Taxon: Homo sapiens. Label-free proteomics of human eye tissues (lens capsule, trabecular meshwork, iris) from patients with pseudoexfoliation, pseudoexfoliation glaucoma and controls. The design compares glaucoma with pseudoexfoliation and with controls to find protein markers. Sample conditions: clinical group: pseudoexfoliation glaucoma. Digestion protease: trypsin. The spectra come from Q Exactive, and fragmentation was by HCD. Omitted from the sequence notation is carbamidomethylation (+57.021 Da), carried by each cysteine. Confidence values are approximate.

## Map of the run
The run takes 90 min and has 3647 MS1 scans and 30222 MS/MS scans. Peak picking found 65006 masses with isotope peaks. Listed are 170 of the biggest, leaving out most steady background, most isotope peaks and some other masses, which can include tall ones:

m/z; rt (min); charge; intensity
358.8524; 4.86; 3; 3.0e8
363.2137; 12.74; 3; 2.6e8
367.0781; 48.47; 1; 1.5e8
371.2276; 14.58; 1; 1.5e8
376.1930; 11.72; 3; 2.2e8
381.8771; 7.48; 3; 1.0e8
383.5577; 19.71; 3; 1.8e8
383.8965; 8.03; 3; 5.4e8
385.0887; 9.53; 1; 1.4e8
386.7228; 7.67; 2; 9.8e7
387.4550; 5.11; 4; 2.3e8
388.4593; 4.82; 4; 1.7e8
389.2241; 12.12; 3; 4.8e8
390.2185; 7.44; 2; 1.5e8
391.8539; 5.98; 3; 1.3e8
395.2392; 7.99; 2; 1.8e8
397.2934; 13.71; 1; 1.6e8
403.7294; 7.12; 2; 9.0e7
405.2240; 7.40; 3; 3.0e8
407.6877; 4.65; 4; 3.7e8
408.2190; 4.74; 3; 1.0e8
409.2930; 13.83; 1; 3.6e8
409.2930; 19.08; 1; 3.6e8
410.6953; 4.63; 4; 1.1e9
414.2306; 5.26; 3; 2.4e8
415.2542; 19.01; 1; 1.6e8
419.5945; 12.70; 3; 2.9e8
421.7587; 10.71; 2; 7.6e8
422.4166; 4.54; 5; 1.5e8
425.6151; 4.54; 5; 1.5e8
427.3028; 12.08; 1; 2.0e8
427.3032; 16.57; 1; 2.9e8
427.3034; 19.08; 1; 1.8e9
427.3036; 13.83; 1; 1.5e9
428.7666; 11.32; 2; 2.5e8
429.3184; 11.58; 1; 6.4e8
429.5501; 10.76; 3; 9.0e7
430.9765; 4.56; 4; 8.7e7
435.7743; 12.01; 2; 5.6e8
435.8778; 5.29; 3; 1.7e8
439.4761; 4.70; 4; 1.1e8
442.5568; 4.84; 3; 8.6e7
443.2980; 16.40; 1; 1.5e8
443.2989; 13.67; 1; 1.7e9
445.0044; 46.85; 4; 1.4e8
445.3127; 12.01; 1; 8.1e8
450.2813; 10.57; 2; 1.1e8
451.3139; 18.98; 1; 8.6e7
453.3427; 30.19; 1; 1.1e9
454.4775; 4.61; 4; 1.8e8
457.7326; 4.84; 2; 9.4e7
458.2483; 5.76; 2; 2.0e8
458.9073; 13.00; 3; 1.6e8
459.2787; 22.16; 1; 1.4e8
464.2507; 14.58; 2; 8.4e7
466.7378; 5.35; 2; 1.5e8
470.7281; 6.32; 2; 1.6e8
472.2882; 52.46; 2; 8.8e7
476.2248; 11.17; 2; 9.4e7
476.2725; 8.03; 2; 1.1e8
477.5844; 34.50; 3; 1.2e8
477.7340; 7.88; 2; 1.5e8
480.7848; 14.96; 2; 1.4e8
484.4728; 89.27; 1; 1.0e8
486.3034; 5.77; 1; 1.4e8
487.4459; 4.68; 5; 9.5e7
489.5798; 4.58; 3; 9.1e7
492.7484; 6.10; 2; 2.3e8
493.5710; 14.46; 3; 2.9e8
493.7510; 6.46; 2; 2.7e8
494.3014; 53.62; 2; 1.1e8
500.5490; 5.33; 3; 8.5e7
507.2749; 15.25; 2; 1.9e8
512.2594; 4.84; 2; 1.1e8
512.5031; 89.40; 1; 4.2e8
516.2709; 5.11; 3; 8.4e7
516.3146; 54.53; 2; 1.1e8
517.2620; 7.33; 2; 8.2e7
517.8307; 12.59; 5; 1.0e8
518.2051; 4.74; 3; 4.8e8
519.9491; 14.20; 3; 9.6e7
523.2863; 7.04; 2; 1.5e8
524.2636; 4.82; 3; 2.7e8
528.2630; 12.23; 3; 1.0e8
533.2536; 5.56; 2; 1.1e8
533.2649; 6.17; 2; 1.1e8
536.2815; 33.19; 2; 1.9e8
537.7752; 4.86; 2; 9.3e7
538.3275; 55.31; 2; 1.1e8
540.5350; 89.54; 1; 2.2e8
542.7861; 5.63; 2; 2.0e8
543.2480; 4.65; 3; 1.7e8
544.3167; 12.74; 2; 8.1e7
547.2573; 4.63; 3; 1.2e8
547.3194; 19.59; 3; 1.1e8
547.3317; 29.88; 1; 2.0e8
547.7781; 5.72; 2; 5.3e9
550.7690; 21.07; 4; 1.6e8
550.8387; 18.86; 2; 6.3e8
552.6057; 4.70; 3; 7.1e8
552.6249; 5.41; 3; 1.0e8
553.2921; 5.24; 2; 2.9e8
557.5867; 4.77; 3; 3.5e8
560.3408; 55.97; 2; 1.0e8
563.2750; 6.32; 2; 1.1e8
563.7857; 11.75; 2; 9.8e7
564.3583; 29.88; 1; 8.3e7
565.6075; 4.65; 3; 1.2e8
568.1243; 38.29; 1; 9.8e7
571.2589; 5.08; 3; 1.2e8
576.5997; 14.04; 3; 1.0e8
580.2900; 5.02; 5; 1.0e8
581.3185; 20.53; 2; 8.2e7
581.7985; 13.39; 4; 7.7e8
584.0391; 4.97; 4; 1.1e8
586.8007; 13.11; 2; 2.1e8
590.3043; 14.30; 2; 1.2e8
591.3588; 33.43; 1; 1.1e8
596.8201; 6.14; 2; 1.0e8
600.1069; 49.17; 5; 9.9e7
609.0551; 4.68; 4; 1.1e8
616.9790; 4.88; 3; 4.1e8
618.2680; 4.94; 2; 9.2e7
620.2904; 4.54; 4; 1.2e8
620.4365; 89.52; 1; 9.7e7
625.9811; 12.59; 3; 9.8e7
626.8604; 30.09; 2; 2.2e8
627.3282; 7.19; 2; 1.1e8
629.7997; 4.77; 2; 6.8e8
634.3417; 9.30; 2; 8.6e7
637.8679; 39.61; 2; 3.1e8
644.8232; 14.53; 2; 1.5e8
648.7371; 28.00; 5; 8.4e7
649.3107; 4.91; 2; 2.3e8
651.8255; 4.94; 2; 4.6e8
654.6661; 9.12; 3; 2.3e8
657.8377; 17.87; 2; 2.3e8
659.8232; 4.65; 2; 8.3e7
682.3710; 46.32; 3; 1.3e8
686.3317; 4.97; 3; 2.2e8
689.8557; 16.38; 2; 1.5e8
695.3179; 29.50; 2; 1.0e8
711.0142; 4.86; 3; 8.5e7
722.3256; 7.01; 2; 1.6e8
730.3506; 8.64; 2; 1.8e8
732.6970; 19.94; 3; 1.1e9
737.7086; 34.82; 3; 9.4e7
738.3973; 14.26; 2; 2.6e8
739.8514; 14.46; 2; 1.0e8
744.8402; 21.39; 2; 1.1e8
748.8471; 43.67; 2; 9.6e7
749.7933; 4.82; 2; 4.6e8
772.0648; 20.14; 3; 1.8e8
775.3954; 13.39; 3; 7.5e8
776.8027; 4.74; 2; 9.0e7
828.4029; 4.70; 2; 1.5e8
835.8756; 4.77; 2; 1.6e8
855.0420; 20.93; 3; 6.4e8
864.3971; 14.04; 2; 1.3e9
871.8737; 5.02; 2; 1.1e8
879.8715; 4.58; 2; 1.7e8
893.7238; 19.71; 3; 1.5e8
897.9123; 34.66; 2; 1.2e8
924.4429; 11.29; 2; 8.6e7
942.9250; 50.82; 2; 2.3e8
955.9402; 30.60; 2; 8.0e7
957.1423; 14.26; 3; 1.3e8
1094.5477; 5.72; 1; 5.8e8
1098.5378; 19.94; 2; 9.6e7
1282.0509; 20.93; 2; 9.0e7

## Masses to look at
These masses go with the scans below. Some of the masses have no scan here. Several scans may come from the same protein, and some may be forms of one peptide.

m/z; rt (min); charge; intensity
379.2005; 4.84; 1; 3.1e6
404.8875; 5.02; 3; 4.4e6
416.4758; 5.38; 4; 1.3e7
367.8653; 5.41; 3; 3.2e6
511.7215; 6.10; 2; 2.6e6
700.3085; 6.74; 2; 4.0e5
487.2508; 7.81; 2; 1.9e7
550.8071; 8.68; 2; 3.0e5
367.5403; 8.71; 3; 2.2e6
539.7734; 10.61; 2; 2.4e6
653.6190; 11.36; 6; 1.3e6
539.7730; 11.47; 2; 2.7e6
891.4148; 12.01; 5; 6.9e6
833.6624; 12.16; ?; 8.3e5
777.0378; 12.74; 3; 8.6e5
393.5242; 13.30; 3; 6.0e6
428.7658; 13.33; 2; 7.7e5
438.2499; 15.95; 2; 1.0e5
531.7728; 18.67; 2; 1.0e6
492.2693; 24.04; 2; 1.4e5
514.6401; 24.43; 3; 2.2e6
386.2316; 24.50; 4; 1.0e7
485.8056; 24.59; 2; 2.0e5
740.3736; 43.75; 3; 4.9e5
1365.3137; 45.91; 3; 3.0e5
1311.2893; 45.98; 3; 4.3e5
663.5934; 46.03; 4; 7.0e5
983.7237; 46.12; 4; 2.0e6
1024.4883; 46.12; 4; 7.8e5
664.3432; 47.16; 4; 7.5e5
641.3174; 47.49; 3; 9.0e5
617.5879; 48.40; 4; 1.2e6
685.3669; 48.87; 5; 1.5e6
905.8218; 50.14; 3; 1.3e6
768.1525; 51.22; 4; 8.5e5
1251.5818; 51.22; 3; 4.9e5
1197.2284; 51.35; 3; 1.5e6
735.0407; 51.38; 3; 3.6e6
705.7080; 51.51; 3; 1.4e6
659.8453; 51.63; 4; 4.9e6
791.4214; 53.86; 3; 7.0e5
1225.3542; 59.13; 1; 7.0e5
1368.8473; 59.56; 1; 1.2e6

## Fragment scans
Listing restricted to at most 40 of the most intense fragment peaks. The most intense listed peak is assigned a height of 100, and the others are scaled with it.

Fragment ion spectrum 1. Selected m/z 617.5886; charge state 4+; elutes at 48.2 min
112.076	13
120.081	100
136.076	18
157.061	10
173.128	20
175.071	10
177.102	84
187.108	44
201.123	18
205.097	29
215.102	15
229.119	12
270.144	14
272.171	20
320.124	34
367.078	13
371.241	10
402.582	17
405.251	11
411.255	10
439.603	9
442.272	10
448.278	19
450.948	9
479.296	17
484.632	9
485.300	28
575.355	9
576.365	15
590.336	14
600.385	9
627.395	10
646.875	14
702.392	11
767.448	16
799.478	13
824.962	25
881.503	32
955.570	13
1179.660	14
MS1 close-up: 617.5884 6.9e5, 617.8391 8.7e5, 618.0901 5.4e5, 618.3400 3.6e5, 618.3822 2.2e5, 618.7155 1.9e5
Best hit: GFDVSSILDLQLSHNQLTKVPR, 0.99
Protein: Keratocan (KERA, O60938)
Peak annotations: 120.08 [F immonium]; 177.10 [a2+]; 187.11 [int(VS)]; 320.12 [b3+]; 881.50 [y15++]; 205.10 [b2+]; 824.96 [y14++]; 173.13 [int(SI-CO)]; 272.17 [y2+]; 201.12 [int(SI)]; 767.45 [y13++]; 215.10 [int(DV)]; 1179.66 [y10+]; 590.34 [y10++]; 646.88 [y11++]; 955.57 [y8+]; 229.12 [int(LD)]; 702.39 [y12-NH3++]; 157.06 [int(SS-H2O)]; 175.07 [int(SS)]; 371.24 [y3+]; 600.39 [y5+]

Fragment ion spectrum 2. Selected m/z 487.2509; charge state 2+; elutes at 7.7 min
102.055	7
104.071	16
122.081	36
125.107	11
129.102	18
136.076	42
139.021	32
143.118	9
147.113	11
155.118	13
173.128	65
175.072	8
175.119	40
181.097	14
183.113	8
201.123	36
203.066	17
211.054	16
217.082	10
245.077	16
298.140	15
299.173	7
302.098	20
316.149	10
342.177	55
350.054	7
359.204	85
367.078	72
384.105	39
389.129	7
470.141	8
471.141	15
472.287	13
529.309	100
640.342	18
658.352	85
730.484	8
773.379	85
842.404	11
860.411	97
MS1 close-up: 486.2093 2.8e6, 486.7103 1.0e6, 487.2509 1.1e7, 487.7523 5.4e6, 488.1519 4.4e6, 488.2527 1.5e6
Best hit: LSDEGLPSR, 0.99
Protein: Keratocan (KERA, O60938)
Peak annotations: 529.31 [y5+]; 860.41 [y8+]; 359.20 [y3+]; 658.35 [y6+]; 773.38 [y7+]; 173.13 [a2+]; 342.18 [y3-NH3+]; 175.12 [y1+]; 201.12 [b2+]; 302.10 [int(DEG)]; 640.34 [y6-H2O+]; 203.07 [int(SD)]; 245.08 [int(DE)]; 298.14 [b3-H2O+]; 472.29 [y4+]; 842.40 [y8-H2O+]; 217.08 [int(DE-CO)]; 316.15 [b3+]; 175.07 [int(SD-CO)]; 183.11 [b2-H2O+]; 389.13 [int(SDEG)]; 102.06 [E immonium]

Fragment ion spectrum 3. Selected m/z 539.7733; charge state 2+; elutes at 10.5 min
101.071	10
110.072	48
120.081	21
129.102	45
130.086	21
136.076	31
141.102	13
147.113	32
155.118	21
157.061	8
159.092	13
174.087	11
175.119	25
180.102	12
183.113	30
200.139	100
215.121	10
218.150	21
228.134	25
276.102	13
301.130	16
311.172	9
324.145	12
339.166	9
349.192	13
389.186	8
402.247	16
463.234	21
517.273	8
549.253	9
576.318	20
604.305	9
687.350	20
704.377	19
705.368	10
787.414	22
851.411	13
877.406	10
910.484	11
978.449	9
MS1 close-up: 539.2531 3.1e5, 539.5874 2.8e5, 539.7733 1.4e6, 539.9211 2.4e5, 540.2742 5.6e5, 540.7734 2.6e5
Best hit: NLM(ox)QLNMAK, 0.99
Protein: Keratocan (KERA, O60938)
Peak annotations: 200.14 [a2+]; 129.10 [y1-H2O+]; 147.11 [y1+]; 228.13 [b2+]; 787.41 [y7-CH4SO+]; 130.09 [y1-NH3+]; 218.15 [y2+]; 463.23 [y4+]; 576.32 [y5+]; 687.35 [y6-NH3+]; 704.38 [y6+]; 851.41 [y7+]; 349.19 [y3+]; 101.07 [Q immonium]; 311.17 [b3-CH4SO+]; 389.19 [int(LM(ox)Q)]

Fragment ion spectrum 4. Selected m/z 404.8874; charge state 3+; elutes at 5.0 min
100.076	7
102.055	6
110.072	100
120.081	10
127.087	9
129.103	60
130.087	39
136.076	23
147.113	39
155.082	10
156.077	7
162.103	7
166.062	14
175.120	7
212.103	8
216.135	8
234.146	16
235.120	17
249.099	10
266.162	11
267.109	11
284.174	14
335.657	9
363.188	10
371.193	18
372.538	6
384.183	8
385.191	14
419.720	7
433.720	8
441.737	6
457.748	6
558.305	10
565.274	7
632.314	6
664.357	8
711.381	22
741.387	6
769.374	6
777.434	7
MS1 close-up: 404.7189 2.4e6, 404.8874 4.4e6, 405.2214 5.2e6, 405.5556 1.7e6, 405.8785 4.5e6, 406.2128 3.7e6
Best hit: PHNDRFVLSK, 0.99
Protein: Transketolase (TKT, P29401)
Peak annotations: 110.07 [H immonium]; 129.10 [y1-H2O+]; 130.09 [y1-NH3+]; 147.11 [y1+]; 235.12 [b2+]; 234.15 [y2+]; 558.31 [y9++]; 120.08 [F immonium]; 384.18 [b6++]; 433.72 [b7++]; 216.14 [y2-H2O+]; 372.54 [y9+++]

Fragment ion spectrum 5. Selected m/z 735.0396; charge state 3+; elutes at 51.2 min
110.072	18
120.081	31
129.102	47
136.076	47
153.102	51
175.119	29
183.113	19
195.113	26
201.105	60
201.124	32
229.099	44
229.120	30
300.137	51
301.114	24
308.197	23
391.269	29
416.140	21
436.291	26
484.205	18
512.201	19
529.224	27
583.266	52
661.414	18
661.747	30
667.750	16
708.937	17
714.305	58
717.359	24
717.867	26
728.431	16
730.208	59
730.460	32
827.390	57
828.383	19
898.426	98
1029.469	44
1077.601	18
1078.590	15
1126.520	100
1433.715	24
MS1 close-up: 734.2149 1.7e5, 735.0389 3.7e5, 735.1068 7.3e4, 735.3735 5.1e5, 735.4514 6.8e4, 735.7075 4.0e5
Best hit: LDGNEIKPPIPMALMTCFR, 0.99
Protein: Keratocan (KERA, O60938)
Peak annotations: 1126.52 [y9+]; 898.43 [y7+]; 201.11 [int(PM-CO)]; 714.31 [y5+]; 827.39 [y6+]; 583.27 [y4+]; 300.14 [int(PMA)]; 1029.47 [y8+]; 229.10 [int(PM)]; 201.12 [a2+]; 120.08 [F immonium]; 229.12 [b2+]; 175.12 [y1+]; 529.22 [b5+]; 195.11 [int(PP)]; 436.29 [int(IKPP)]; 717.87 [y12++ M+1]; 717.36 [y12++]; 301.11 [int(GNE)]; 1433.72 [y12+]; 308.20 [int(PPI)]; 416.14 [int(DGNE)]; 512.20 [b5-NH3+]; 1077.60 [b10+]

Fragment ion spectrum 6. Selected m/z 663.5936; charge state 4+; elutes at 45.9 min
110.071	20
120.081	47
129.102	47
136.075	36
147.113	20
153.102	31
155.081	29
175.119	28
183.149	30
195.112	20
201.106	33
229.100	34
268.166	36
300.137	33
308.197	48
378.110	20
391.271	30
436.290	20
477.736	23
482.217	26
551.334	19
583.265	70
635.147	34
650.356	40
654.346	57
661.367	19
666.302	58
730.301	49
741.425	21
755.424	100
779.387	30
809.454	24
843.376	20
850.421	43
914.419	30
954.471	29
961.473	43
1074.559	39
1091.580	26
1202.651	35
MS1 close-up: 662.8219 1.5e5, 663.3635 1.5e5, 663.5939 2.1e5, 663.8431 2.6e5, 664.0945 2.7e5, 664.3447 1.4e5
Best hit: YLRLDGNEIKPPIPMALM(ox)TCFR, 0.99
Protein: Keratocan (KERA, O60938)
Peak annotations: 755.42 [b13++]; 583.27 [y4+]; 666.30 [y5-CH4SO+]; 730.30 [y5+]; 308.20 [int(PPI)]; 120.08 [F immonium]; 961.47 [b8+]; 850.42 [y7-CH4SO+]; 650.36 [b11++]; 1074.56 [b9+]; 136.08 [Y immonium]; 1202.65 [b10+]; 229.10 [int(PM)]; 300.14 [int(PMA)]; 201.11 [int(PM-CO)]; 914.42 [y7+]; 779.39 [y6-CH4SO+]; 175.12 [y1+]; 482.22 [y3+]; 436.29 [int(IKPP)]; 843.38 [y6+]; 195.11 [int(PP)]; 661.37 [b5+]

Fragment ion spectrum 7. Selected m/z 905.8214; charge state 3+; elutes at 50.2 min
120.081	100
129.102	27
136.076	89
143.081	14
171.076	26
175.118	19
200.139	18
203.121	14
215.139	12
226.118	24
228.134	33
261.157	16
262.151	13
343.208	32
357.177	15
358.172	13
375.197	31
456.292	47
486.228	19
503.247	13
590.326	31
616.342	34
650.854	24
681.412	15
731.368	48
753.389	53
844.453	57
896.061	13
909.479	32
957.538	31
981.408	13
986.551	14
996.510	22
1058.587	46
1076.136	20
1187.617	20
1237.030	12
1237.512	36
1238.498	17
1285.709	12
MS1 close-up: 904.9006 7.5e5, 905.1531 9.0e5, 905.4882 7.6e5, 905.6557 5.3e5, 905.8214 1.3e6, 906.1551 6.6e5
Best hit: VSRIPQGTFSNLENLTLLDLQNNK at M+1, 0.99
Protein: Keratocan (KERA, O60938)
Peak annotations: 120.08 [F immonium]; 844.45 [y7+]; 731.37 [y6+]; 456.29 [b4+]; 1058.59 [y9+]; 616.34 [y5+]; 228.13 [int(NL)]; 343.21 [b3+]; 957.54 [y8+]; 375.20 [y3+]; 129.10 [y1-H2O+]; 226.12 [int(PQ)]; 650.85 [b12++]; 1187.62 [b11+]; 486.23 [y4-NH3+]; 200.14 [int(NL-CO)]; 261.16 [y2+]; 357.18 [int(NLE)]; 681.41 [b6+]; 986.55 [b9+]; 358.17 [y3-NH3+]; 1285.71 [y11+]; 215.14 [int(LT)]

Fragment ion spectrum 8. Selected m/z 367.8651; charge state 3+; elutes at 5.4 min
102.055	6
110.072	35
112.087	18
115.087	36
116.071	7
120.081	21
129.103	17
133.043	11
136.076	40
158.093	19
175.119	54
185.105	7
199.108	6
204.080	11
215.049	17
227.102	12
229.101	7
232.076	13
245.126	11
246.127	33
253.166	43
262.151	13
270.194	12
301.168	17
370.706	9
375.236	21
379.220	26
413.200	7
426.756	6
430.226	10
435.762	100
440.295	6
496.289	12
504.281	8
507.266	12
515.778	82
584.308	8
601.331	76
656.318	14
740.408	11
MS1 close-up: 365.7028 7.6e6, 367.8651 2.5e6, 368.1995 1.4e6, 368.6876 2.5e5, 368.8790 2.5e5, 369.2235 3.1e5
Best hit: ACIRPEISR, 0.99
Protein: Alpha-1,3-mannosyl-glycoprotein 2-beta-N-acetylglucosaminyltransferase (MGAT1, P26572)
Peak annotations: 435.76 [y7++]; 515.78 [y8++]; 601.33 [y5+]; 175.12 [y1+]; 379.22 [y6++]; 375.24 [y3+]; 158.09 [y1-NH3+]; 112.09 [R-NH3 immonium]; 301.17 [y5++]; 232.08 [b2+]; 262.15 [y2+]; 227.10 [int(PE)]; 507.27 [y8-NH3++]; 270.19 [int(IR)]; 496.29 [int(IRPE)]; 133.04 [C(cam) immonium]; 245.13 [y2-NH3+]; 740.41 [y6-NH3+]; 204.08 [a2+]; 430.23 [int(CIR)]; 370.71 [y6-NH3++]; 504.28 [y4+]; 584.31 [y5-NH3+]; 426.76 [y7-H2O++]; 102.06 [E immonium]; 199.11 [int(PE-CO)]

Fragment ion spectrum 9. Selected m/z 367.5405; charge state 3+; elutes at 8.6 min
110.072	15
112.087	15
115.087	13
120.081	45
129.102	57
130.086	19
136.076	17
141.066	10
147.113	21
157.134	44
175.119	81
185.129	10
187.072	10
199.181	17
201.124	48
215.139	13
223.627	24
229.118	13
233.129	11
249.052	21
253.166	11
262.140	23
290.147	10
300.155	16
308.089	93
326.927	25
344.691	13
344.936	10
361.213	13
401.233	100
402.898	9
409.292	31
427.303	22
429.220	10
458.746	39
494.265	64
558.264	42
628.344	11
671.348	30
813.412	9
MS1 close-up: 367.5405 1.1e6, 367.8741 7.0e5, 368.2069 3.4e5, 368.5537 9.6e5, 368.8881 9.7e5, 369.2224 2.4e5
Best hit: LADLIERDR, 0.99
Protein: Aldehyde dehydrogenase 1A1 (ALDH1A1, P00352) (or a close relative)
Peak annotations: 401.23 [y6++]; 175.12 [y1+]; 494.27 [y8++]; 201.12 [int(DL-CO)]; 157.13 [a2+]; 558.26 [y4-NH3+]; 458.75 [y7++]; 671.35 [y5-NH3+]; 223.63 [y3++]; 300.16 [b3+]; 112.09 [R-NH3 immonium]; 229.12 [int(DL)]; 344.69 [y5++]; 185.13 [b2+]; 429.22 [y3-NH3+]; 290.15 [y2+]; 187.07 [int(AD)]

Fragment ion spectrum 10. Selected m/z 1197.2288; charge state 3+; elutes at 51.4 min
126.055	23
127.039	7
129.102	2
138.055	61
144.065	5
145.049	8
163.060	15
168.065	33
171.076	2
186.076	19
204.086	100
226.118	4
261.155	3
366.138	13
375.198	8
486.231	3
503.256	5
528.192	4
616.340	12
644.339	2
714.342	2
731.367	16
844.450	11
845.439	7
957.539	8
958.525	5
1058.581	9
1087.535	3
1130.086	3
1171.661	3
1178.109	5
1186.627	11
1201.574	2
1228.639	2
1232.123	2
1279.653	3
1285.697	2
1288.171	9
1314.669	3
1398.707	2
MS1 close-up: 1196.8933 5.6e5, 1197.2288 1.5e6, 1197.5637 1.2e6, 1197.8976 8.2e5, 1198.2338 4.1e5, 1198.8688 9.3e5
Best hit: IPQGTFSNLEN(HexNAc2Hex5)LTLLDLQNNK at M+1, 0.90
Protein: Keratocan (KERA, O60938)
Peak annotations: 204.09 [ox HexNAc]; 138.06 [ox HexNAc fragment]; 168.07 [ox HexNAc-2H2O]; 186.08 [ox HexNAc-H2O]; 731.37 [b7+]; 366.14 [ox HexHexNAc]; 616.34 [y5+]; 844.45 [y7+]; 1186.63 [Y0++]; 1058.58 [y9+]; 1288.17 [Y1++]; 375.20 [y3+]; 957.54 [y8+]; 503.26 [y4+]; 144.07 [ox HexNAc fragment]; 528.19 [ox Hex2HexNAc]; 226.12 [int(PQ)]; 1130.09 [y20++]; 486.23 [y4-NH3+]; 261.16 [y2+]; 1087.54 [b10+]; 1314.67 [b12+]; 1171.66 [y10+]; 714.34 [b7-NH3+]; 644.34 [b6+]; 129.10 [y1-H2O+]; 1398.71 [b13-NH3+]; 1201.57 [b11+]; 1285.70 [y11+]

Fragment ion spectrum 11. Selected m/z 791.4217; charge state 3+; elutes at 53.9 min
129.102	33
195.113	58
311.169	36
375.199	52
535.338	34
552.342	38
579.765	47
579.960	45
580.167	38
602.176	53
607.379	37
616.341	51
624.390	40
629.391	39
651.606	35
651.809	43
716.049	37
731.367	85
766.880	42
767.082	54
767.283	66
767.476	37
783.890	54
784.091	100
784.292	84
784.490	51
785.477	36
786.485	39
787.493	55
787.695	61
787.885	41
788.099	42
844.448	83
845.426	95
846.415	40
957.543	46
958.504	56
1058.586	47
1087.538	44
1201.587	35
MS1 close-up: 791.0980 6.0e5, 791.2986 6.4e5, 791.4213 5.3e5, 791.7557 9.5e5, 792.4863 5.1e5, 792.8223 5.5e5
Best hit: IPQGTFSNLENLTLLDLQNNK, 0.99
Protein: Keratocan (KERA, O60938)
Peak annotations: 845.43 [b8+]; 731.37 [b7+]; 844.45 [y7+]; 958.50 [b9+]; 375.20 [y3+]; 616.34 [y5+]; 1058.59 [y9+]; 957.54 [y8+]; 1087.54 [b10+]; 1201.59 [b11+]; 129.10 [y1-H2O+]

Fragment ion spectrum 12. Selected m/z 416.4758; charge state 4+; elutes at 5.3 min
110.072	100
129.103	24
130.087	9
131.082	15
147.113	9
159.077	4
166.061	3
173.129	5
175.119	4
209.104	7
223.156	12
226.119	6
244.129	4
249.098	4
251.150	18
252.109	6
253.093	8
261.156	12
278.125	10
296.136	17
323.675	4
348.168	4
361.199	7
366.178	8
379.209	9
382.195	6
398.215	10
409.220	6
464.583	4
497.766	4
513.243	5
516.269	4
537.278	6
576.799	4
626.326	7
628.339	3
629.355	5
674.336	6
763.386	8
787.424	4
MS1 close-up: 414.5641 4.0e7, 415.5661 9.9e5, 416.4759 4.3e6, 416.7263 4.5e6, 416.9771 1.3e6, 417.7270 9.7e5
Best hit: ISAHLQHLHLDHNK, 0.99
Protein: Keratocan (KERA, O60938)
Peak annotations: 110.07 [H immonium]; 129.10 [y1-H2O+]; 251.15 [int(HL)]; 296.14 [int(SAH)]; 131.08 [y2++]; 223.16 [int(HL-CO)]; 261.16 [y2+]; 398.22 [y3+]; 278.13 [int(SAH-H2O)]; 379.21 [int(HLQ)]; 130.09 [y1-NH3+]; 147.11 [y1+]; 366.18 [int(HLD)]; 763.39 [y6+]; 253.09 [int(DH)]; 209.10 [int(AH)]; 626.33 [y5+]; 409.22 [b4+]; 252.11 [int(HN)]; 382.20 [y6++]; 513.24 [y4+]; 173.13 [a2+]; 516.27 [int(HLQH)]; 464.58 [y11+++]; 244.13 [y2-NH3+]; 159.08 [int(SA)]; 787.42 [b7+]

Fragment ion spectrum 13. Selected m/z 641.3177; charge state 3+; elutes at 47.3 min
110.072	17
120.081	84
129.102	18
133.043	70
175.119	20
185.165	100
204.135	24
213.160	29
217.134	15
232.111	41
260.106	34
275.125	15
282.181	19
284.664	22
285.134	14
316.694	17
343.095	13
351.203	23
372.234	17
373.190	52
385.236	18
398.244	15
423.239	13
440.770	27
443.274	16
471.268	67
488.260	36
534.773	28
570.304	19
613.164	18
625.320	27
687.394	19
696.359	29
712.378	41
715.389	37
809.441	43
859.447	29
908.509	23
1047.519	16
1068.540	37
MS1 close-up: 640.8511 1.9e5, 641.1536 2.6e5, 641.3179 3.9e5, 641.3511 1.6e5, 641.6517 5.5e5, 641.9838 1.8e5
Best hit: NRTVPFCSTFAAFFTR, 0.99
Protein: Transketolase (TKT, P29401)
Peak annotations: 120.08 [F immonium]; 133.04 [C(cam) immonium]; 471.27 [b4+]; 712.38 [y6+]; 715.39 [b6+]; 859.45 [y7+]; 284.66 [b5++]; 175.12 [y1+]; 687.39 [a6+]; 570.30 [y4+]; 443.27 [a4+]; 1047.52 [y9+]; 423.24 [y3+]

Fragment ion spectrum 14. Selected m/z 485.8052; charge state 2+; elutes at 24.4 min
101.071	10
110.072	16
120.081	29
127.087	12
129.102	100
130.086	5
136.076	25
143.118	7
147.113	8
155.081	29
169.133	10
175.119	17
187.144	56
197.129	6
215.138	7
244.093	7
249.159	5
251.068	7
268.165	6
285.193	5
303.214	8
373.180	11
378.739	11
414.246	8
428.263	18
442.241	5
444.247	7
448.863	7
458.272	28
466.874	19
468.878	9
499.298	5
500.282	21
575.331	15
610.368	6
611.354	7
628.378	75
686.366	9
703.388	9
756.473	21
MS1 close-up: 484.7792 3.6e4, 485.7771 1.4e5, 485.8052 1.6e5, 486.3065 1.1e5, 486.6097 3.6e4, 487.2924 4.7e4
Best hit: TIKPLDRK, 0.98
Protein: Transketolase (TKT, P29401)
Peak annotations: 129.10 [y1-H2O+]; 628.38 [y5+]; 187.14 [a2+]; 756.47 [y6+]; 378.74 [y6++]; 303.21 [y2+]; 147.11 [y1+]; 215.14 [b2+]; 611.35 [y5-NH3+]; 610.37 [y5-H2O+]; 197.13 [b2-H2O+]; 130.09 [y1-NH3+]

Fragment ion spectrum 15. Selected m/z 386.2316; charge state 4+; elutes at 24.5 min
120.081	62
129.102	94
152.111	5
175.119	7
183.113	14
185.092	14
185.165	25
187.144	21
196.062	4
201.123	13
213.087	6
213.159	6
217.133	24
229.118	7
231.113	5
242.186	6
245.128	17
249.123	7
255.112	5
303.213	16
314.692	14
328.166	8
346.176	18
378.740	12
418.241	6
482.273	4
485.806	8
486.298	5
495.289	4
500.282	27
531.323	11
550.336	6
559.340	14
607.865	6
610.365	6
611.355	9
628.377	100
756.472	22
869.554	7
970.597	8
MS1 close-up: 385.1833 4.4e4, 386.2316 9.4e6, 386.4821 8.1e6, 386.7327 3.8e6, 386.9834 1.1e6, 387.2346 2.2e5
Compared with scan 14, the neutral mass is about 571.30 Da heavier. Recurring here: scan 14's y2+, y5+, y6+ and y6++.
Best hit: VLDPFTIKPLDRK, 0.99
Protein: Transketolase (TKT, P29401)
Peak annotations: 628.38 [y5+]; 129.10 [y1-H2O+]; 120.08 [F immonium]; 185.17 [a2+]; 217.13 [int(PF-CO)]; 756.47 [y6+]; 346.18 [int(PFT)]; 245.13 [int(PF)]; 303.21 [y2+]; 185.09 [int(DP-CO)]; 314.69 [y5++]; 559.34 [y9++]; 201.12 [int(LD-CO)]; 378.74 [y6++]; 531.32 [y4+]; 611.36 [y5-NH3+]; 328.17 [int(PFT-H2O)]; 485.81 [y8++]; 970.60 [y8+]; 869.55 [y7+]; 229.12 [int(LD)]; 249.12 [int(FT)]; 242.19 [int(IK)]; 213.16 [b2+]; 610.37 [y5-H2O+]; 550.34 [y9-H2O++]; 418.24 [y3+]; 213.09 [int(DP)]; 607.87 [y10++]; 152.11 [y2++]; 231.11 [int(FT-H2O)]; 482.27 [int(PLDR)]

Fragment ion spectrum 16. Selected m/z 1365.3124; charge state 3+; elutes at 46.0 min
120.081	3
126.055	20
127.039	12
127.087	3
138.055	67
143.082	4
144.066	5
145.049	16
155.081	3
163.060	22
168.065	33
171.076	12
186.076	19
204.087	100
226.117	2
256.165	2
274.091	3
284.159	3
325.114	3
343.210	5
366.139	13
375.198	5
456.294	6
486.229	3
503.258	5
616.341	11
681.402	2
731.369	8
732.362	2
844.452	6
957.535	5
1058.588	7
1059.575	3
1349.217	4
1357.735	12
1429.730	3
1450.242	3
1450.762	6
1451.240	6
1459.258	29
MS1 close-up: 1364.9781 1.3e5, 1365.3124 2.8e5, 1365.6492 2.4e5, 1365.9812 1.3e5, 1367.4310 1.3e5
Best hit: VSRIPQGTFSNLEN(HexNAc2Hex6)LTLLDLQNNK at M+1, 0.90
Protein: Keratocan (KERA, O60938)
Peak annotations: 204.09 [ox HexNAc]; 138.06 [ox HexNAc fragment]; 168.07 [ox HexNAc-2H2O]; 1459.26 [Y1++]; 186.08 [ox HexNAc-H2O]; 366.14 [ox HexHexNAc]; 1357.74 [Y0++]; 616.34 [y5+]; 731.37 [y6+]; 1058.59 [y9+]; 844.45 [y7+]; 456.29 [b4+]; 144.07 [ox HexNAc fragment]; 503.26 [y4+]; 957.54 [y8+]; 375.20 [y3+]; 343.21 [b3+]; 120.08 [F immonium]; 1429.73 [b13+]; 486.23 [y4-NH3+]; 226.12 [int(PQ)]; 681.40 [b6+]

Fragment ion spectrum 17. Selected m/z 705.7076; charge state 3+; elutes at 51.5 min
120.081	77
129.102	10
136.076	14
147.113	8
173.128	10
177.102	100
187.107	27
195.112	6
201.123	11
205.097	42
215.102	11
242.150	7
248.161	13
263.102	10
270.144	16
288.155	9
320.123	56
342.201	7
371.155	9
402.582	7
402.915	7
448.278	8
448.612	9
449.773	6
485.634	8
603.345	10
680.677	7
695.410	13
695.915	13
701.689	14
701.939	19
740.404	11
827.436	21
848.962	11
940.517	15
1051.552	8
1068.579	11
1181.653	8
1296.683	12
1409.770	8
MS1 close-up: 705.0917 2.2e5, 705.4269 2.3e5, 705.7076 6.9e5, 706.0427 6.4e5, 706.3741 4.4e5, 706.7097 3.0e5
Against scan 1, the neutral mass is about 352.22 Da lighter. Shared peaks include that scan's b2+ and b3+. Moved by the same mass: scan 1's y5+ to 248.16 (y2+ here), y8+ to 603.35 (y5+ here), y10+ to 827.44 (y7+ here).
Best hit: GFDVSSILDLQLSHNQLTK, 0.99
Protein: Keratocan (KERA, O60938)
Peak annotations: 177.10 [a2+]; 120.08 [F immonium]; 320.12 [b3+]; 205.10 [b2+]; 187.11 [int(VS)]; 827.44 [y7+]; 270.14 [int(SSI-H2O)]; 940.52 [y8+]; 248.16 [y2+]; 1296.68 [y11+]; 848.96 [y15++]; 215.10 [int(DV)]; 1068.58 [y9+]; 740.40 [y6+]; 201.12 [int(SI)]; 129.10 [y1-H2O+]; 603.35 [y5+]; 263.10 [int(FD)]; 173.13 [int(SI-CO)]; 288.16 [int(SSI)]; 147.11 [y1+]; 1409.77 [y12+]; 1181.65 [y10+]; 1051.55 [y9-NH3+]; 342.20 [int(ILD)]; 242.15 [int(LQ)]

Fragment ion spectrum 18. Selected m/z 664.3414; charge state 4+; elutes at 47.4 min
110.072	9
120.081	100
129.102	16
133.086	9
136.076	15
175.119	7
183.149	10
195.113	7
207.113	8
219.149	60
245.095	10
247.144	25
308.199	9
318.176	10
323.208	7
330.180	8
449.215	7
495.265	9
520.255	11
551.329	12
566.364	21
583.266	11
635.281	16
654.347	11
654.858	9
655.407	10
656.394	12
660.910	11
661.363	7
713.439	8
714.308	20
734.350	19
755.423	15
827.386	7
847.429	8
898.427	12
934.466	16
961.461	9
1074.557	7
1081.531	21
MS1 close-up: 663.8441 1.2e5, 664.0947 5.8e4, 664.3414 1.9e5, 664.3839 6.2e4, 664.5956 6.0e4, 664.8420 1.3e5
Best hit: YLRLDGNEIKPPIPM(ox)ALMTCFR at M+3, 0.70; or YLRLDGNEIKPPIP(ox)MALMTCFR at M+3, 0.15
Protein: Keratocan (KERA, O60938)
Peak annotations (first sequence): 120.08 [F immonium]; 714.31 [y5+]; 136.08 [Y immonium]; 755.42 [b13++]; 898.43 [y7+]; 583.27 [y4+]; 961.46 [b8+]; 308.20 [int(PPI)]; 1074.56 [b9+]; 175.12 [y1+]; 323.21 [int(KPP)]; 661.36 [b5+]; 827.39 [y6+]

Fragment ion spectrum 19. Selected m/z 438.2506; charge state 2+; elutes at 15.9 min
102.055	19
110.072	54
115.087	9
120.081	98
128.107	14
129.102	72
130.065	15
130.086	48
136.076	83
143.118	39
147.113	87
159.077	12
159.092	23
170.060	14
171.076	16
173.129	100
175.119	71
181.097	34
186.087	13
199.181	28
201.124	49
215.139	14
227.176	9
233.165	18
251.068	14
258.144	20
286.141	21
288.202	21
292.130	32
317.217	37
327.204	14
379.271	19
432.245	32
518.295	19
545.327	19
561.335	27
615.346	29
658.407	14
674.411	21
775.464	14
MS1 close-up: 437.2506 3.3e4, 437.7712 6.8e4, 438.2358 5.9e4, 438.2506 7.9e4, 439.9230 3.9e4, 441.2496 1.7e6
Best hit: TVNVSSIR, 0.80
Protein: Centromere protein I (CENPI, Q92674), if the peptide is right
Peak annotations: 173.13 [a2+]; 175.12 [y1+]; 201.12 [b2+]; 561.34 [y5+]; 288.20 [y2+]

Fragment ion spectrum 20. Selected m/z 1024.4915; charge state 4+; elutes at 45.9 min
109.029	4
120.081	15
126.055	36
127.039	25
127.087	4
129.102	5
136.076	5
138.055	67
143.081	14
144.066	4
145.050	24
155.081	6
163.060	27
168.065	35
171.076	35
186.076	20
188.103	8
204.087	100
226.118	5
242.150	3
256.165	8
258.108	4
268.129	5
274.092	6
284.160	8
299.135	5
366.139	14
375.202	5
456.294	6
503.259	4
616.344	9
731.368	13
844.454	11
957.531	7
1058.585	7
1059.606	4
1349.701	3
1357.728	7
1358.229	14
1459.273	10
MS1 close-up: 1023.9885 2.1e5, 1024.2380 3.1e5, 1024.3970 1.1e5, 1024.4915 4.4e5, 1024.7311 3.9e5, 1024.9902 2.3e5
Best hit: VSRIPQGTFSNLEN(HexNAc2Hex6)LTLLDLQNNK at M+2, 0.90
Protein: Keratocan (KERA, O60938)
Peak annotations: 204.09 [ox HexNAc]; 138.06 [ox HexNAc fragment]; 168.07 [ox HexNAc-2H2O]; 186.08 [ox HexNAc-H2O]; 120.08 [F immonium]; 366.14 [ox HexHexNAc]; 1358.23 [Y0++ M+1]; 731.37 [y6+]; 844.45 [y7+]; 1459.27 [Y1++]; 616.34 [y5+]; 188.10 [y3++]; 1357.73 [Y0++]; 957.53 [y8+]; 1058.59 [y9+]; 456.29 [b4+]; 226.12 [int(PQ)]; 375.20 [y3+]; 129.10 [y1-H2O+]; 144.07 [ox HexNAc fragment]; 503.26 [y4+]; 242.15 [int(LQ)]

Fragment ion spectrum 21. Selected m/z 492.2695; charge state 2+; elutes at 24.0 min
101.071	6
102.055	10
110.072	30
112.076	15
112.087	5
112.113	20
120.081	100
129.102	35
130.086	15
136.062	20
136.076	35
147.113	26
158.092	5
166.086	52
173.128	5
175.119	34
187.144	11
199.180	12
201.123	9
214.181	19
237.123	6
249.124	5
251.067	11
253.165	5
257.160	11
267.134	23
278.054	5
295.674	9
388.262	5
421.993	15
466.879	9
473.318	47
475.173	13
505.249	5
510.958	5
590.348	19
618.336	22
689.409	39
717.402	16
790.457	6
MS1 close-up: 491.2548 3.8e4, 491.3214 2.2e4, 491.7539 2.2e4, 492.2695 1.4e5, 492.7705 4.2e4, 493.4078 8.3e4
Best hit: AGYRGIVTF, 0.98
Protein: Alpha-1,3-mannosyl-glycoprotein 2-beta-N-acetylglucosaminyltransferase (MGAT1, P26572)
Peak annotations: 120.08 [F immonium]; 166.09 [y1+]; 689.41 [a7+]; 136.08 [Y immonium]; 267.13 [y2+]; 618.34 [b6+]; 717.40 [b7+]; 101.07 [a2+]; 505.25 [b5+]; 249.12 [y2-H2O+]; 112.09 [R-NH3 immonium]

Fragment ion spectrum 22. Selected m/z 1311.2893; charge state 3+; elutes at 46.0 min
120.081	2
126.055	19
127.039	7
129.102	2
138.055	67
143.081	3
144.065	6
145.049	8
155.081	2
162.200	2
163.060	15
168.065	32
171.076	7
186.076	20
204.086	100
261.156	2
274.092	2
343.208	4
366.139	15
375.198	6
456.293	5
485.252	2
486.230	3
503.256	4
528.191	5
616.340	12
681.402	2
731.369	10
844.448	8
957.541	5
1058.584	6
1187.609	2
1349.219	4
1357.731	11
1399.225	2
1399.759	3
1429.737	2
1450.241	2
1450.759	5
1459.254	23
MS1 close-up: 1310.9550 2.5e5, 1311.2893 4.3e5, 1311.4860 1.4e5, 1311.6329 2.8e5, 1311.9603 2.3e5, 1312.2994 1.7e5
Best hit: VSRIPQGTFSNLEN(HexNAc2Hex5)LTLLDLQNNK at M+1, 0.90
Protein: Keratocan (KERA, O60938)
Peak annotations: 204.09 [ox HexNAc]; 138.06 [ox HexNAc fragment]; 168.07 [ox HexNAc-2H2O]; 1459.25 [Y1++]; 186.08 [ox HexNAc-H2O]; 366.14 [ox HexHexNAc]; 616.34 [y5+]; 1357.73 [Y0++]; 731.37 [y6+]; 844.45 [y7+]; 1058.58 [y9+]; 375.20 [y3+]; 144.07 [ox HexNAc fragment]; 456.29 [b4+]; 957.54 [y8+]; 528.19 [ox Hex2HexNAc]; 503.26 [y4+]; 343.21 [b3+]; 486.23 [y4-NH3+]; 261.16 [y2+]; 129.10 [y1-H2O+]; 120.08 [F immonium]; 1429.74 [b13+]; 681.40 [b6+]; 1187.61 [b11+]

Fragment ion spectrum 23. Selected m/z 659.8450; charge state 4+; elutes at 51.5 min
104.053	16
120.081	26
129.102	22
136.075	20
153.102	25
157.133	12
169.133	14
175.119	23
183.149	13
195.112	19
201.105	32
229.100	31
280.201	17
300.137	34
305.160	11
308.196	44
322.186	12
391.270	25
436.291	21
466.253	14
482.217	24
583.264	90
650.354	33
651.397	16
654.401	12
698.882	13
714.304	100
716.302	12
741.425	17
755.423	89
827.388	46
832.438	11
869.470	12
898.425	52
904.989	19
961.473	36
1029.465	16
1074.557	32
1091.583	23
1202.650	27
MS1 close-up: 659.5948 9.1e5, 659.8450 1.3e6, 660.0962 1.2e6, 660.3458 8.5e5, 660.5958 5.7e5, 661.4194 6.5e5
Best hit: YLRLDGNEIKPPIPMALMTCFR at M+1, 0.99
Protein: Keratocan (KERA, O60938)
Peak annotations: 714.30 [y5+]; 583.26 [y4+]; 755.42 [b13++]; 898.43 [y7+]; 827.39 [y6+]; 308.20 [int(PPI)]; 961.47 [b8+]; 300.14 [int(PMA)]; 650.35 [b11++]; 1074.56 [b9+]; 201.11 [int(PM-CO)]; 229.10 [int(PM)]; 1202.65 [b10+]; 120.08 [F immonium]; 482.22 [y3+]; 175.12 [y1+]; 436.29 [int(IKPP)]; 136.08 [Y immonium]; 904.99 [b16++]; 195.11 [int(PP)]; 1029.47 [y8+]; 104.05 [M immonium]; 466.25 [b12+++]; 698.88 [b12++]; 869.47 [b15++]; 322.19 [y2+]; 305.16 [y2-NH3+]

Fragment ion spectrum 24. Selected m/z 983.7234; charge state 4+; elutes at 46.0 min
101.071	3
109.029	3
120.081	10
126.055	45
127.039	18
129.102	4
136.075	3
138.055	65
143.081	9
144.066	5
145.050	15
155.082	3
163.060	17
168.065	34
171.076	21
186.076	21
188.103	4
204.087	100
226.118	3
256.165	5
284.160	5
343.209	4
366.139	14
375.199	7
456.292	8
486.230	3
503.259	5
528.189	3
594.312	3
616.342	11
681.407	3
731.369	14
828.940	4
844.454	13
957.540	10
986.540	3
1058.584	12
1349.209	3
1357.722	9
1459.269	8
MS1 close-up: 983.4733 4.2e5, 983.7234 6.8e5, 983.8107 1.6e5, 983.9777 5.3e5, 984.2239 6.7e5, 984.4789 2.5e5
Best hit: VSRIPQGTFSNLEN(HexNAc2Hex5)LTLLDLQNNK at M+1, 0.90
Protein: Keratocan (KERA, O60938)
Peak annotations: 204.09 [ox HexNAc]; 138.06 [ox HexNAc fragment]; 168.07 [ox HexNAc-2H2O]; 186.08 [ox HexNAc-H2O]; 731.37 [y6+]; 366.14 [ox HexHexNAc]; 844.45 [y7+]; 1058.58 [y9+]; 616.34 [y5+]; 120.08 [F immonium]; 957.54 [y8+]; 1357.72 [Y0++]; 1459.27 [Y1++]; 456.29 [b4+]; 375.20 [y3+]; 144.07 [ox HexNAc fragment]; 503.26 [y4+]; 343.21 [b3+]; 188.10 [y3++]; 129.10 [y1-H2O+]; 828.94 [b15++]; 486.23 [y4-NH3+]; 226.12 [int(PQ)]; 681.41 [b6+]; 594.31 [b11++]; 528.19 [ox Hex2HexNAc]; 101.07 [Q immonium]; 986.54 [b9+]

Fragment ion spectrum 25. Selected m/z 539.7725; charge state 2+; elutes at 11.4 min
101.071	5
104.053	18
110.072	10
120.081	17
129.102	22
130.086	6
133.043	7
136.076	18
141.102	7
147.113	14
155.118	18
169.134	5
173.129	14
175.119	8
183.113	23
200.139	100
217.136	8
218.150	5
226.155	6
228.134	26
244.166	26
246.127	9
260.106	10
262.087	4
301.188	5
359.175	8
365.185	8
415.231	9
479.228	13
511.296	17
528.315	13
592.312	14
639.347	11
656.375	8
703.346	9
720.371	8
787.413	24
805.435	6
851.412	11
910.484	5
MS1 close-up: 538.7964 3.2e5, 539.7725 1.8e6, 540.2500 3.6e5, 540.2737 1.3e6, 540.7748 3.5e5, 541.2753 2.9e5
The same precursor as scan 3. A modification may sit on another residue here, which would move the fragments between the two sites. Recurring here: that scan's b2+, y1+, y2+ and y7+.
Best hit: NLMQLNM(ox)AK, 0.99
Protein: Keratocan (KERA, O60938)
Peak annotations: 200.14 [a2+]; 228.13 [b2+]; 787.41 [y7-CH4SO+]; 129.10 [y1-H2O+]; 104.05 [M immonium]; 592.31 [y5+]; 147.11 [y1+]; 479.23 [y4+]; 528.32 [y5-CH4SO+]; 851.41 [y7+]; 260.11 [int(MQ)]; 415.23 [y4-CH4SO+]; 703.35 [y6-NH3+]; 359.18 [b3+]; 656.38 [y6-CH4SO+]; 365.19 [y3+]; 720.37 [y6+]; 130.09 [y1-NH3+]; 301.19 [y3-CH4SO+]; 218.15 [y2+]; 101.07 [Q immonium]; 262.09 [int(NM(ox))]

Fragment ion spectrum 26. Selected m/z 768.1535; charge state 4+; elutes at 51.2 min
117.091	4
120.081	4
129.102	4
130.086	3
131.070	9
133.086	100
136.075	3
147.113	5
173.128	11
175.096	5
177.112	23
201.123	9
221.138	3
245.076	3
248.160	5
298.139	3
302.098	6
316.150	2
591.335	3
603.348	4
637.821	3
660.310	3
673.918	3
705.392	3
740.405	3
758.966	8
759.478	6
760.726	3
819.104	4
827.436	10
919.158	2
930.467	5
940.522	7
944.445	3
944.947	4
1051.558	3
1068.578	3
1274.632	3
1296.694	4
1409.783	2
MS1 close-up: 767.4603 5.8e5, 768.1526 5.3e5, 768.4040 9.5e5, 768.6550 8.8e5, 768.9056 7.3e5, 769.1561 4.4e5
Against scan 17, this peptide measures about 954.48 Da heavier. Shared peaks include that scan's y2+, y5+, y6+, y7+, y8+, y9+, y11+ and y12+.
Best hit: LSDEGLPSRGFDVSSILDLQLSHNQLTK, 0.90
Protein: Keratocan (KERA, O60938)
Peak annotations: 173.13 [a2+]; 827.44 [y7+]; 201.12 [b2+]; 940.52 [y8+]; 302.10 [int(DEG)]; 248.16 [y2+]; 147.11 [y1+]; 120.08 [F immonium]; 129.10 [y1-H2O+]; 1296.69 [y11+]; 819.10 [y22+++]; 603.35 [y5+]; 298.14 [b3-H2O+]; 1051.56 [y9-NH3+]; 1068.58 [y9+]; 130.09 [y1-NH3+]; 660.31 [int(PSRGFD)]; 740.41 [y6+]; 705.39 [y12++]; 591.34 [y10++]; 1409.78 [y12+]; 316.15 [b3+]

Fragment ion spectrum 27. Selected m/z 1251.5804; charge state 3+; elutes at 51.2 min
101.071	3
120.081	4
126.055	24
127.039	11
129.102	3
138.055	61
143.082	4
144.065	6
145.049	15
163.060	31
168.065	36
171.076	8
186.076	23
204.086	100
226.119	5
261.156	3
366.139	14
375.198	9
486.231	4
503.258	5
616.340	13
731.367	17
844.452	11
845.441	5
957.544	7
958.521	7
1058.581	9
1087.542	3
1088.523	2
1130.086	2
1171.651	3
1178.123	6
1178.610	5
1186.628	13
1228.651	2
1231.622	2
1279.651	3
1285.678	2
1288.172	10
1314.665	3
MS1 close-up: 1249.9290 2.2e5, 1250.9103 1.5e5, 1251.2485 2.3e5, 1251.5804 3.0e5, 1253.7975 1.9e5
Best hit: IPQGTFSNLEN(HexNAc2Hex6)LTLLDLQNNK at M+2, 0.90
Protein: Keratocan (KERA, O60938)
Peak annotations: 204.09 [ox HexNAc]; 138.06 [ox HexNAc fragment]; 168.07 [ox HexNAc-2H2O]; 186.08 [ox HexNAc-H2O]; 731.37 [b7+]; 366.14 [ox HexHexNAc]; 616.34 [y5+]; 1186.63 [Y0++]; 844.45 [y7+]; 1288.17 [Y1++]; 1058.58 [y9+]; 375.20 [y3+]; 957.54 [y8+]; 144.07 [ox HexNAc fragment]; 503.26 [y4+]; 226.12 [int(PQ)]; 120.08 [F immonium]; 486.23 [y4-NH3+]; 1087.54 [b10+]; 261.16 [y2+]; 1314.67 [b12+]; 129.10 [y1-H2O+]; 101.07 [Q immonium]; 1130.09 [y20++]

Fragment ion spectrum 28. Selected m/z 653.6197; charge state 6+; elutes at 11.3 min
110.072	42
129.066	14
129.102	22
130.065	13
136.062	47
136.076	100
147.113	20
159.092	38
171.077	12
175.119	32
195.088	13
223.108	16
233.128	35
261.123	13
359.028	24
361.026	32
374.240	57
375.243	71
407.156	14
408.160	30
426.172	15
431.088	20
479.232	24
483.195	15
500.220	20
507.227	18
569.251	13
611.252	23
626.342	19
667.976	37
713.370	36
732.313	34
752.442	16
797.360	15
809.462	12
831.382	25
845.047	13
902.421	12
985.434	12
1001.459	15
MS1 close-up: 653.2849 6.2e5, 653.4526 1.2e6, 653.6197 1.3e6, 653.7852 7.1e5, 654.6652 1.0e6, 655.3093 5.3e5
Best hit: HGSGSGQSSSYSPYGSGSGWSSSRGPYESGSGHSSGLGHR at M+2, 0.60
Protein: Hornerin (HRNR, Q86YZ3), a common contaminant, if the peptide is right
Peak annotations: 136.08 [Y immonium]; 110.07 [H immonium]; 159.09 [W immonium]; 667.98 [y20+++]; 713.37 [y7+]; 233.13 [int(PY-CO)]; 175.12 [y1+]; 408.16 [b5-H2O+]; 611.25 [b7+]; 626.34 [y6+]; 483.20 [b6+]; 426.17 [b5+]; 1001.46 [y20++]; 261.12 [int(PY)]; 195.09 [b2+]; 845.05 [y26+++]

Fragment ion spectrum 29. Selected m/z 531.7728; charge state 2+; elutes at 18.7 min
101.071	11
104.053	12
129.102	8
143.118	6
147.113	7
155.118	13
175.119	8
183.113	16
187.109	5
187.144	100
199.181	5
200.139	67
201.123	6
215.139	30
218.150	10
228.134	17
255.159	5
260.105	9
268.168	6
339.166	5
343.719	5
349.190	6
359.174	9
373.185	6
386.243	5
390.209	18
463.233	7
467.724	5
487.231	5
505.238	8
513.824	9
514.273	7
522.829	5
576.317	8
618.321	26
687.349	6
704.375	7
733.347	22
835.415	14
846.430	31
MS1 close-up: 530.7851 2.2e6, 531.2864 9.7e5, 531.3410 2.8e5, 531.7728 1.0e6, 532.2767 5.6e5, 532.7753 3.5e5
Relative to scan 25, this peptide measures about 16.00 Da lighter. Shared peaks include scan 25's b2+, b3+, y1+ and y2+. Shifted by that mass: that scan's y3+ to 349.19, y4+ to 463.23, y5+ to 576.32, y6+ to 704.38, y7+ to 835.42.
Best hit: NLMQLNMAK, 0.99
Protein: Keratocan (KERA, O60938)
Peak annotations: 200.14 [a2+]; 228.13 [b2+]; 835.42 [y7+]; 104.05 [M immonium]; 101.07 [Q immonium]; 218.15 [y2+]; 359.17 [b3+]; 576.32 [y5+]; 129.10 [y1-H2O+]; 463.23 [y4+]; 704.38 [y6+]; 147.11 [y1+]; 687.35 [y6-NH3+]; 201.12 [y2-NH3+]; 349.19 [y3+]; 487.23 [b4+]
Likely also present: TLLDIDNTR [z=2] - 175.12 [y1+]; 215.14 [b2+]; 390.21 [y3+]; 505.24 [y4+]; 618.32 [y5+]; 733.35 [y6+]; 846.43 [y7+]

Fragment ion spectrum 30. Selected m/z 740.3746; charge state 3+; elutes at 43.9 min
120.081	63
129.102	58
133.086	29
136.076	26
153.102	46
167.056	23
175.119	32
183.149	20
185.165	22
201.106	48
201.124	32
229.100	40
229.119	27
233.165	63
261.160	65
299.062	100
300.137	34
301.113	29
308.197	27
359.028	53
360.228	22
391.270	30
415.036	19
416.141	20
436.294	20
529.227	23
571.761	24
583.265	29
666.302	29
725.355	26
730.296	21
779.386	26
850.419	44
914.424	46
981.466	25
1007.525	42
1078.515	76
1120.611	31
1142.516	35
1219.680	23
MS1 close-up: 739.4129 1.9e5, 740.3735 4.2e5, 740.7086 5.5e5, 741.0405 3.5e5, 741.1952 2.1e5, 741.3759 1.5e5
Compared with scan 5, the neutral mass is about 16.01 Da heavier. Recurring here: that scan's b2+, b5+, y1+ and y4+. Shifted by that mass, divided by the ion's charge: scan 5's y5+ to 730.30, y7+ to 914.42, y9+ to 1142.52, y12++ to 725.36.
Best hit: LDGNEIKPPIPMALM(ox)TCFR, 0.90
Protein: Keratocan (KERA, O60938)
Peak annotations: 1078.52 [y9-CH4SO+]; 120.08 [F immonium]; 914.42 [y7+]; 850.42 [b8-NH3+]; 1142.52 [y9+]; 300.14 [int(PMA)]; 201.12 [a2+]; 175.12 [y1+]; 666.30 [y5-CH4SO+]; 301.11 [int(GNE)]; 583.27 [y4+]; 229.12 [b2+]; 308.20 [int(PPI)]; 725.36 [y12++]; 779.39 [y6-CH4SO+]; 981.47 [y8-CH4SO+]; 571.76 [y9++]; 529.23 [b5+]; 730.30 [y5+]; 416.14 [int(DGNE)]; 436.29 [int(IKPP)]

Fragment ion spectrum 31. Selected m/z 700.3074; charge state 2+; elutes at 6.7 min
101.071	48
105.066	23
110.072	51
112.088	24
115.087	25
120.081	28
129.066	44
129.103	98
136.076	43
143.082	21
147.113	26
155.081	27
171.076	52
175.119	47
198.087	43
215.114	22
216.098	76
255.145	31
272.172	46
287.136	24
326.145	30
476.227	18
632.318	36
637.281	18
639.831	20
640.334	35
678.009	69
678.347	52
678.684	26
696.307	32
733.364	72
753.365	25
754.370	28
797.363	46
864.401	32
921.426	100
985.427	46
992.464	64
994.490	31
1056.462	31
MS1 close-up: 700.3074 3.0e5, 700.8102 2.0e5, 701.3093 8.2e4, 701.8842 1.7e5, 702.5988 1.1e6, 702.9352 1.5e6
Best hit: GASQAGMTGYGM(ox)PR, 0.99
Protein: Transgelin-2 (TAGLN2, P37802) (or a close relative)
Peak annotations: 921.43 [y9-CH4SO+]; 216.10 [b3+]; 733.36 [y7-CH4SO+]; 992.46 [y10-CH4SO+]; 101.07 [a2+]; 175.12 [y1+]; 272.17 [y2+]; 985.43 [y9+]; 797.36 [y7+]; 129.07 [b2+]; 198.09 [b3-H2O+]; 136.08 [Y immonium]; 632.32 [y6-CH4SO+]; 864.40 [y8-CH4SO+]; 1056.46 [y10+]; 255.15 [y2-NH3+]; 326.15 [b4-H2O+]; 112.09 [R-NH3 immonium]; 287.14 [int(ASQ)]; 476.23 [y4+]

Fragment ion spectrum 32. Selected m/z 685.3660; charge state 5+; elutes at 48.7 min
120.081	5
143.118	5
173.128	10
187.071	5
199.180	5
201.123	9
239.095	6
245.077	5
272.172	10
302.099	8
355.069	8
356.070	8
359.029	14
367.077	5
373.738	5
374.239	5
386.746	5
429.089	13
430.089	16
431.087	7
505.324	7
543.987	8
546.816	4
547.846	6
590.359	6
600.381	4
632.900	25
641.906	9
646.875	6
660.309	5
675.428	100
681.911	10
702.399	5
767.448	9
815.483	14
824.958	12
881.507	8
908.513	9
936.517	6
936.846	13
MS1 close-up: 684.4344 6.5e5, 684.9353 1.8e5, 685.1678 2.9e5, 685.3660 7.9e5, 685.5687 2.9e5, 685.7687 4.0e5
Best hit: LSDEGLPSRGFDVSSILDLQLSHNQLTKVPR at M+1, 0.90
Protein: Keratocan (KERA, O60938)
Peak annotations: 936.85 [y25+++ M+1]; 824.96 [y14++]; 173.13 [a2+]; 272.17 [y2+]; 767.45 [y13++]; 201.12 [b2+]; 881.51 [y15++]; 302.10 [int(DEG)]; 936.52 [y25+++]; 646.88 [y11++]; 120.08 [F immonium]; 660.31 [int(PSRGFD)]; 546.82 [y9++]; 600.38 [y5+]

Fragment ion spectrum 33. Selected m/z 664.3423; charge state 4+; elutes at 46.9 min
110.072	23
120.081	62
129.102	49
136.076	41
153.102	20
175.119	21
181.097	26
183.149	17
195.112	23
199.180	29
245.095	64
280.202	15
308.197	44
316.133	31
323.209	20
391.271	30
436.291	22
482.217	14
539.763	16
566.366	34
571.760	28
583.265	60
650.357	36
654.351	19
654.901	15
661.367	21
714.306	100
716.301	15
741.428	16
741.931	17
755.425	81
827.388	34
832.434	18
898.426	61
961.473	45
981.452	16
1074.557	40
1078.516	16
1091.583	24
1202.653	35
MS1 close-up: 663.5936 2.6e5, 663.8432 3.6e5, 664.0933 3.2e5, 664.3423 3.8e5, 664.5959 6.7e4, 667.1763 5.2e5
Best hit: YLRLDGNEIKPPIPM(ox)ALMTCFR at M+3, 0.75; or YLRLDGNEIKPPIP(ox)MALMTCFR at M+3, 0.20
Protein: Keratocan (KERA, O60938)
Peak annotations (first sequence): 714.31 [y5+]; 755.43 [b13++]; 245.10 [int(PM(ox))]; 120.08 [F immonium]; 898.43 [y7+]; 583.27 [y4+]; 961.47 [b8+]; 308.20 [int(PPI)]; 136.08 [Y immonium]; 1074.56 [b9+]; 650.36 [b11++]; 1202.65 [b10+]; 827.39 [y6+]; 316.13 [int(PM(ox)A)]; 571.76 [y9++]; 195.11 [int(PP)]; 436.29 [int(IKPP)]; 175.12 [y1+]; 661.37 [b5+]; 323.21 [int(KPP)]; 832.43 [b7+]; 539.76 [y9-CH4SO++]; 1078.52 [y9-CH4SO+]; 482.22 [y3+]

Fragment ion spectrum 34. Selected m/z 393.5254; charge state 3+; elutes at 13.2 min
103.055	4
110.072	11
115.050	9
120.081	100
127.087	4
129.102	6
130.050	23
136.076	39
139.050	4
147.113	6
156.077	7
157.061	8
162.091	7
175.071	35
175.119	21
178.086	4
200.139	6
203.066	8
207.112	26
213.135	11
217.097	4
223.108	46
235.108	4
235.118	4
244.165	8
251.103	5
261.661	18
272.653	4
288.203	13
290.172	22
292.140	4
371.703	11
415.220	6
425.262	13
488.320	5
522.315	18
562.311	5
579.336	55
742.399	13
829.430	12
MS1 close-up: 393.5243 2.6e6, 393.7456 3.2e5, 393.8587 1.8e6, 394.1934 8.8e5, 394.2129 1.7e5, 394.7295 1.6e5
Best hit: DSFSYGPHLR, 0.99
Protein: Keratocan (KERA, O60938)
Peak annotations: 120.08 [F immonium]; 579.34 [y5+]; 223.11 [int(SY-CO)]; 136.08 [Y immonium]; 175.07 [a2+]; 207.11 [int(SF-CO)]; 290.17 [y5++]; 175.12 [y1+]; 261.66 [y4++]; 522.32 [y4+]; 425.26 [y3+]; 288.20 [y2+]; 742.40 [y6+]; 829.43 [y7+]; 110.07 [H immonium]; 371.70 [y6++]; 213.14 [y3++]; 203.07 [b2+]; 415.22 [y7++]; 562.31 [y5-NH3+]; 251.10 [int(SY)]; 292.14 [int(GPH)]; 235.11 [int(SF)]; 217.10 [int(SF-H2O)]; 235.12 [int(PH)]

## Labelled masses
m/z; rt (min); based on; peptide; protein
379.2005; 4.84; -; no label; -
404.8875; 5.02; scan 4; PHNDRFVLSK; TKT
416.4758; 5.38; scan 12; ISAHLQHLHLDHNK; KERA
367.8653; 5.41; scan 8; ACIRPEISR; MGAT1
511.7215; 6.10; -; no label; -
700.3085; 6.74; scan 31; GASQAGMTGYGM(ox)PR; TAGLN2 (or a close relative)
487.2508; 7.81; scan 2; LSDEGLPSR; KERA
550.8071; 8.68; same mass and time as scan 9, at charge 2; LADLIERDR; ALDH1A1 (or a close relative)
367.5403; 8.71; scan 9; LADLIERDR; ALDH1A1 (or a close relative)
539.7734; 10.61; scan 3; NLM(ox)QLNMAK; KERA
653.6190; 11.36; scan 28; HGSGSGQSSSYSPYGSGSGWSSSRGPYESGSGHSSGLGHR at M+2 (uncertain); HRNR, a contaminant, if the peptide is right
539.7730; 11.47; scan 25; NLMQLNM(ox)AK; KERA
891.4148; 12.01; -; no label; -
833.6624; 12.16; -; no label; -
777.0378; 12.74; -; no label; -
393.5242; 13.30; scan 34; DSFSYGPHLR; KERA
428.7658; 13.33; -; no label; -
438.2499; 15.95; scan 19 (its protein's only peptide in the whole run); TVNVSSIR (uncertain); CENPI, if the peptide is right (rests on one peptide)
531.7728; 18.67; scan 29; NLMQLNMAK; KERA
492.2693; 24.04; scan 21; AGYRGIVTF; MGAT1
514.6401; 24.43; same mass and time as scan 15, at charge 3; VLDPFTIKPLDRK; TKT
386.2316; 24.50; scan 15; VLDPFTIKPLDRK; TKT
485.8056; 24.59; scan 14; TIKPLDRK; TKT
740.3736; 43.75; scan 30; LDGNEIKPPIPMALM(ox)TCFR; KERA
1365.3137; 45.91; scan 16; VSRIPQGTFSNLEN(HexNAc2Hex6)LTLLDLQNNK at M+1; KERA
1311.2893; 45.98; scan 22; VSRIPQGTFSNLEN(HexNAc2Hex5)LTLLDLQNNK at M+1; KERA
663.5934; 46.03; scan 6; YLRLDGNEIKPPIPMALM(ox)TCFR; KERA
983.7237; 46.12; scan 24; VSRIPQGTFSNLEN(HexNAc2Hex5)LTLLDLQNNK at M+1; KERA
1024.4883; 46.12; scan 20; VSRIPQGTFSNLEN(HexNAc2Hex6)LTLLDLQNNK at M+2; KERA
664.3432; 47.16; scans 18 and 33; YLRLDGNEIKPPIPM(ox)ALMTCFR at M+3 (site uncertain); KERA
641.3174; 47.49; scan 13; NRTVPFCSTFAAFFTR; TKT
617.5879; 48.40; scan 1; GFDVSSILDLQLSHNQLTKVPR; KERA
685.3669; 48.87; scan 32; LSDEGLPSRGFDVSSILDLQLSHNQLTKVPR at M+1; KERA
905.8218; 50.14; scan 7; VSRIPQGTFSNLENLTLLDLQNNK at M+1; KERA
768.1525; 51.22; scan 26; LSDEGLPSRGFDVSSILDLQLSHNQLTK; KERA
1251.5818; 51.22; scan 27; IPQGTFSNLEN(HexNAc2Hex6)LTLLDLQNNK at M+2; KERA
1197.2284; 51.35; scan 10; IPQGTFSNLEN(HexNAc2Hex5)LTLLDLQNNK at M+1; KERA
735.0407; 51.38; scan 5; LDGNEIKPPIPMALMTCFR; KERA
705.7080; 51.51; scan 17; GFDVSSILDLQLSHNQLTK; KERA
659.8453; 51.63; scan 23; YLRLDGNEIKPPIPMALMTCFR at M+1; KERA
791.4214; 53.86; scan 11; IPQGTFSNLENLTLLDLQNNK; KERA
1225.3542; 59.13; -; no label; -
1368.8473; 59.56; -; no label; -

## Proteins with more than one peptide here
- Scans 1, 2, 3, 5, 6, 7, 10, 11, 12, 16, 17, 18, 20, 22, 23, 24, 25, 26, 27, 29, 30, 32, 33 and 34: 12 peptides of Keratocan (KERA, O60938). These scans cover residues 154-177, 193-201, 249-293 and 314-345 of its 352 residues.
- Scans 4, 13, 14 and 15: 4 peptides of Transketolase (TKT, P29401). These scans cover residues 66-75, 380-395 and 531-543 of its 623 residues.
- Scans 8 and 21: 2 peptides of Alpha-1,3-mannosyl-glycoprotein 2-beta-N-acetylglucosaminyltransferase (MGAT1, P26572). These scans cover residues 302-310 and 414-422 of its 445 residues.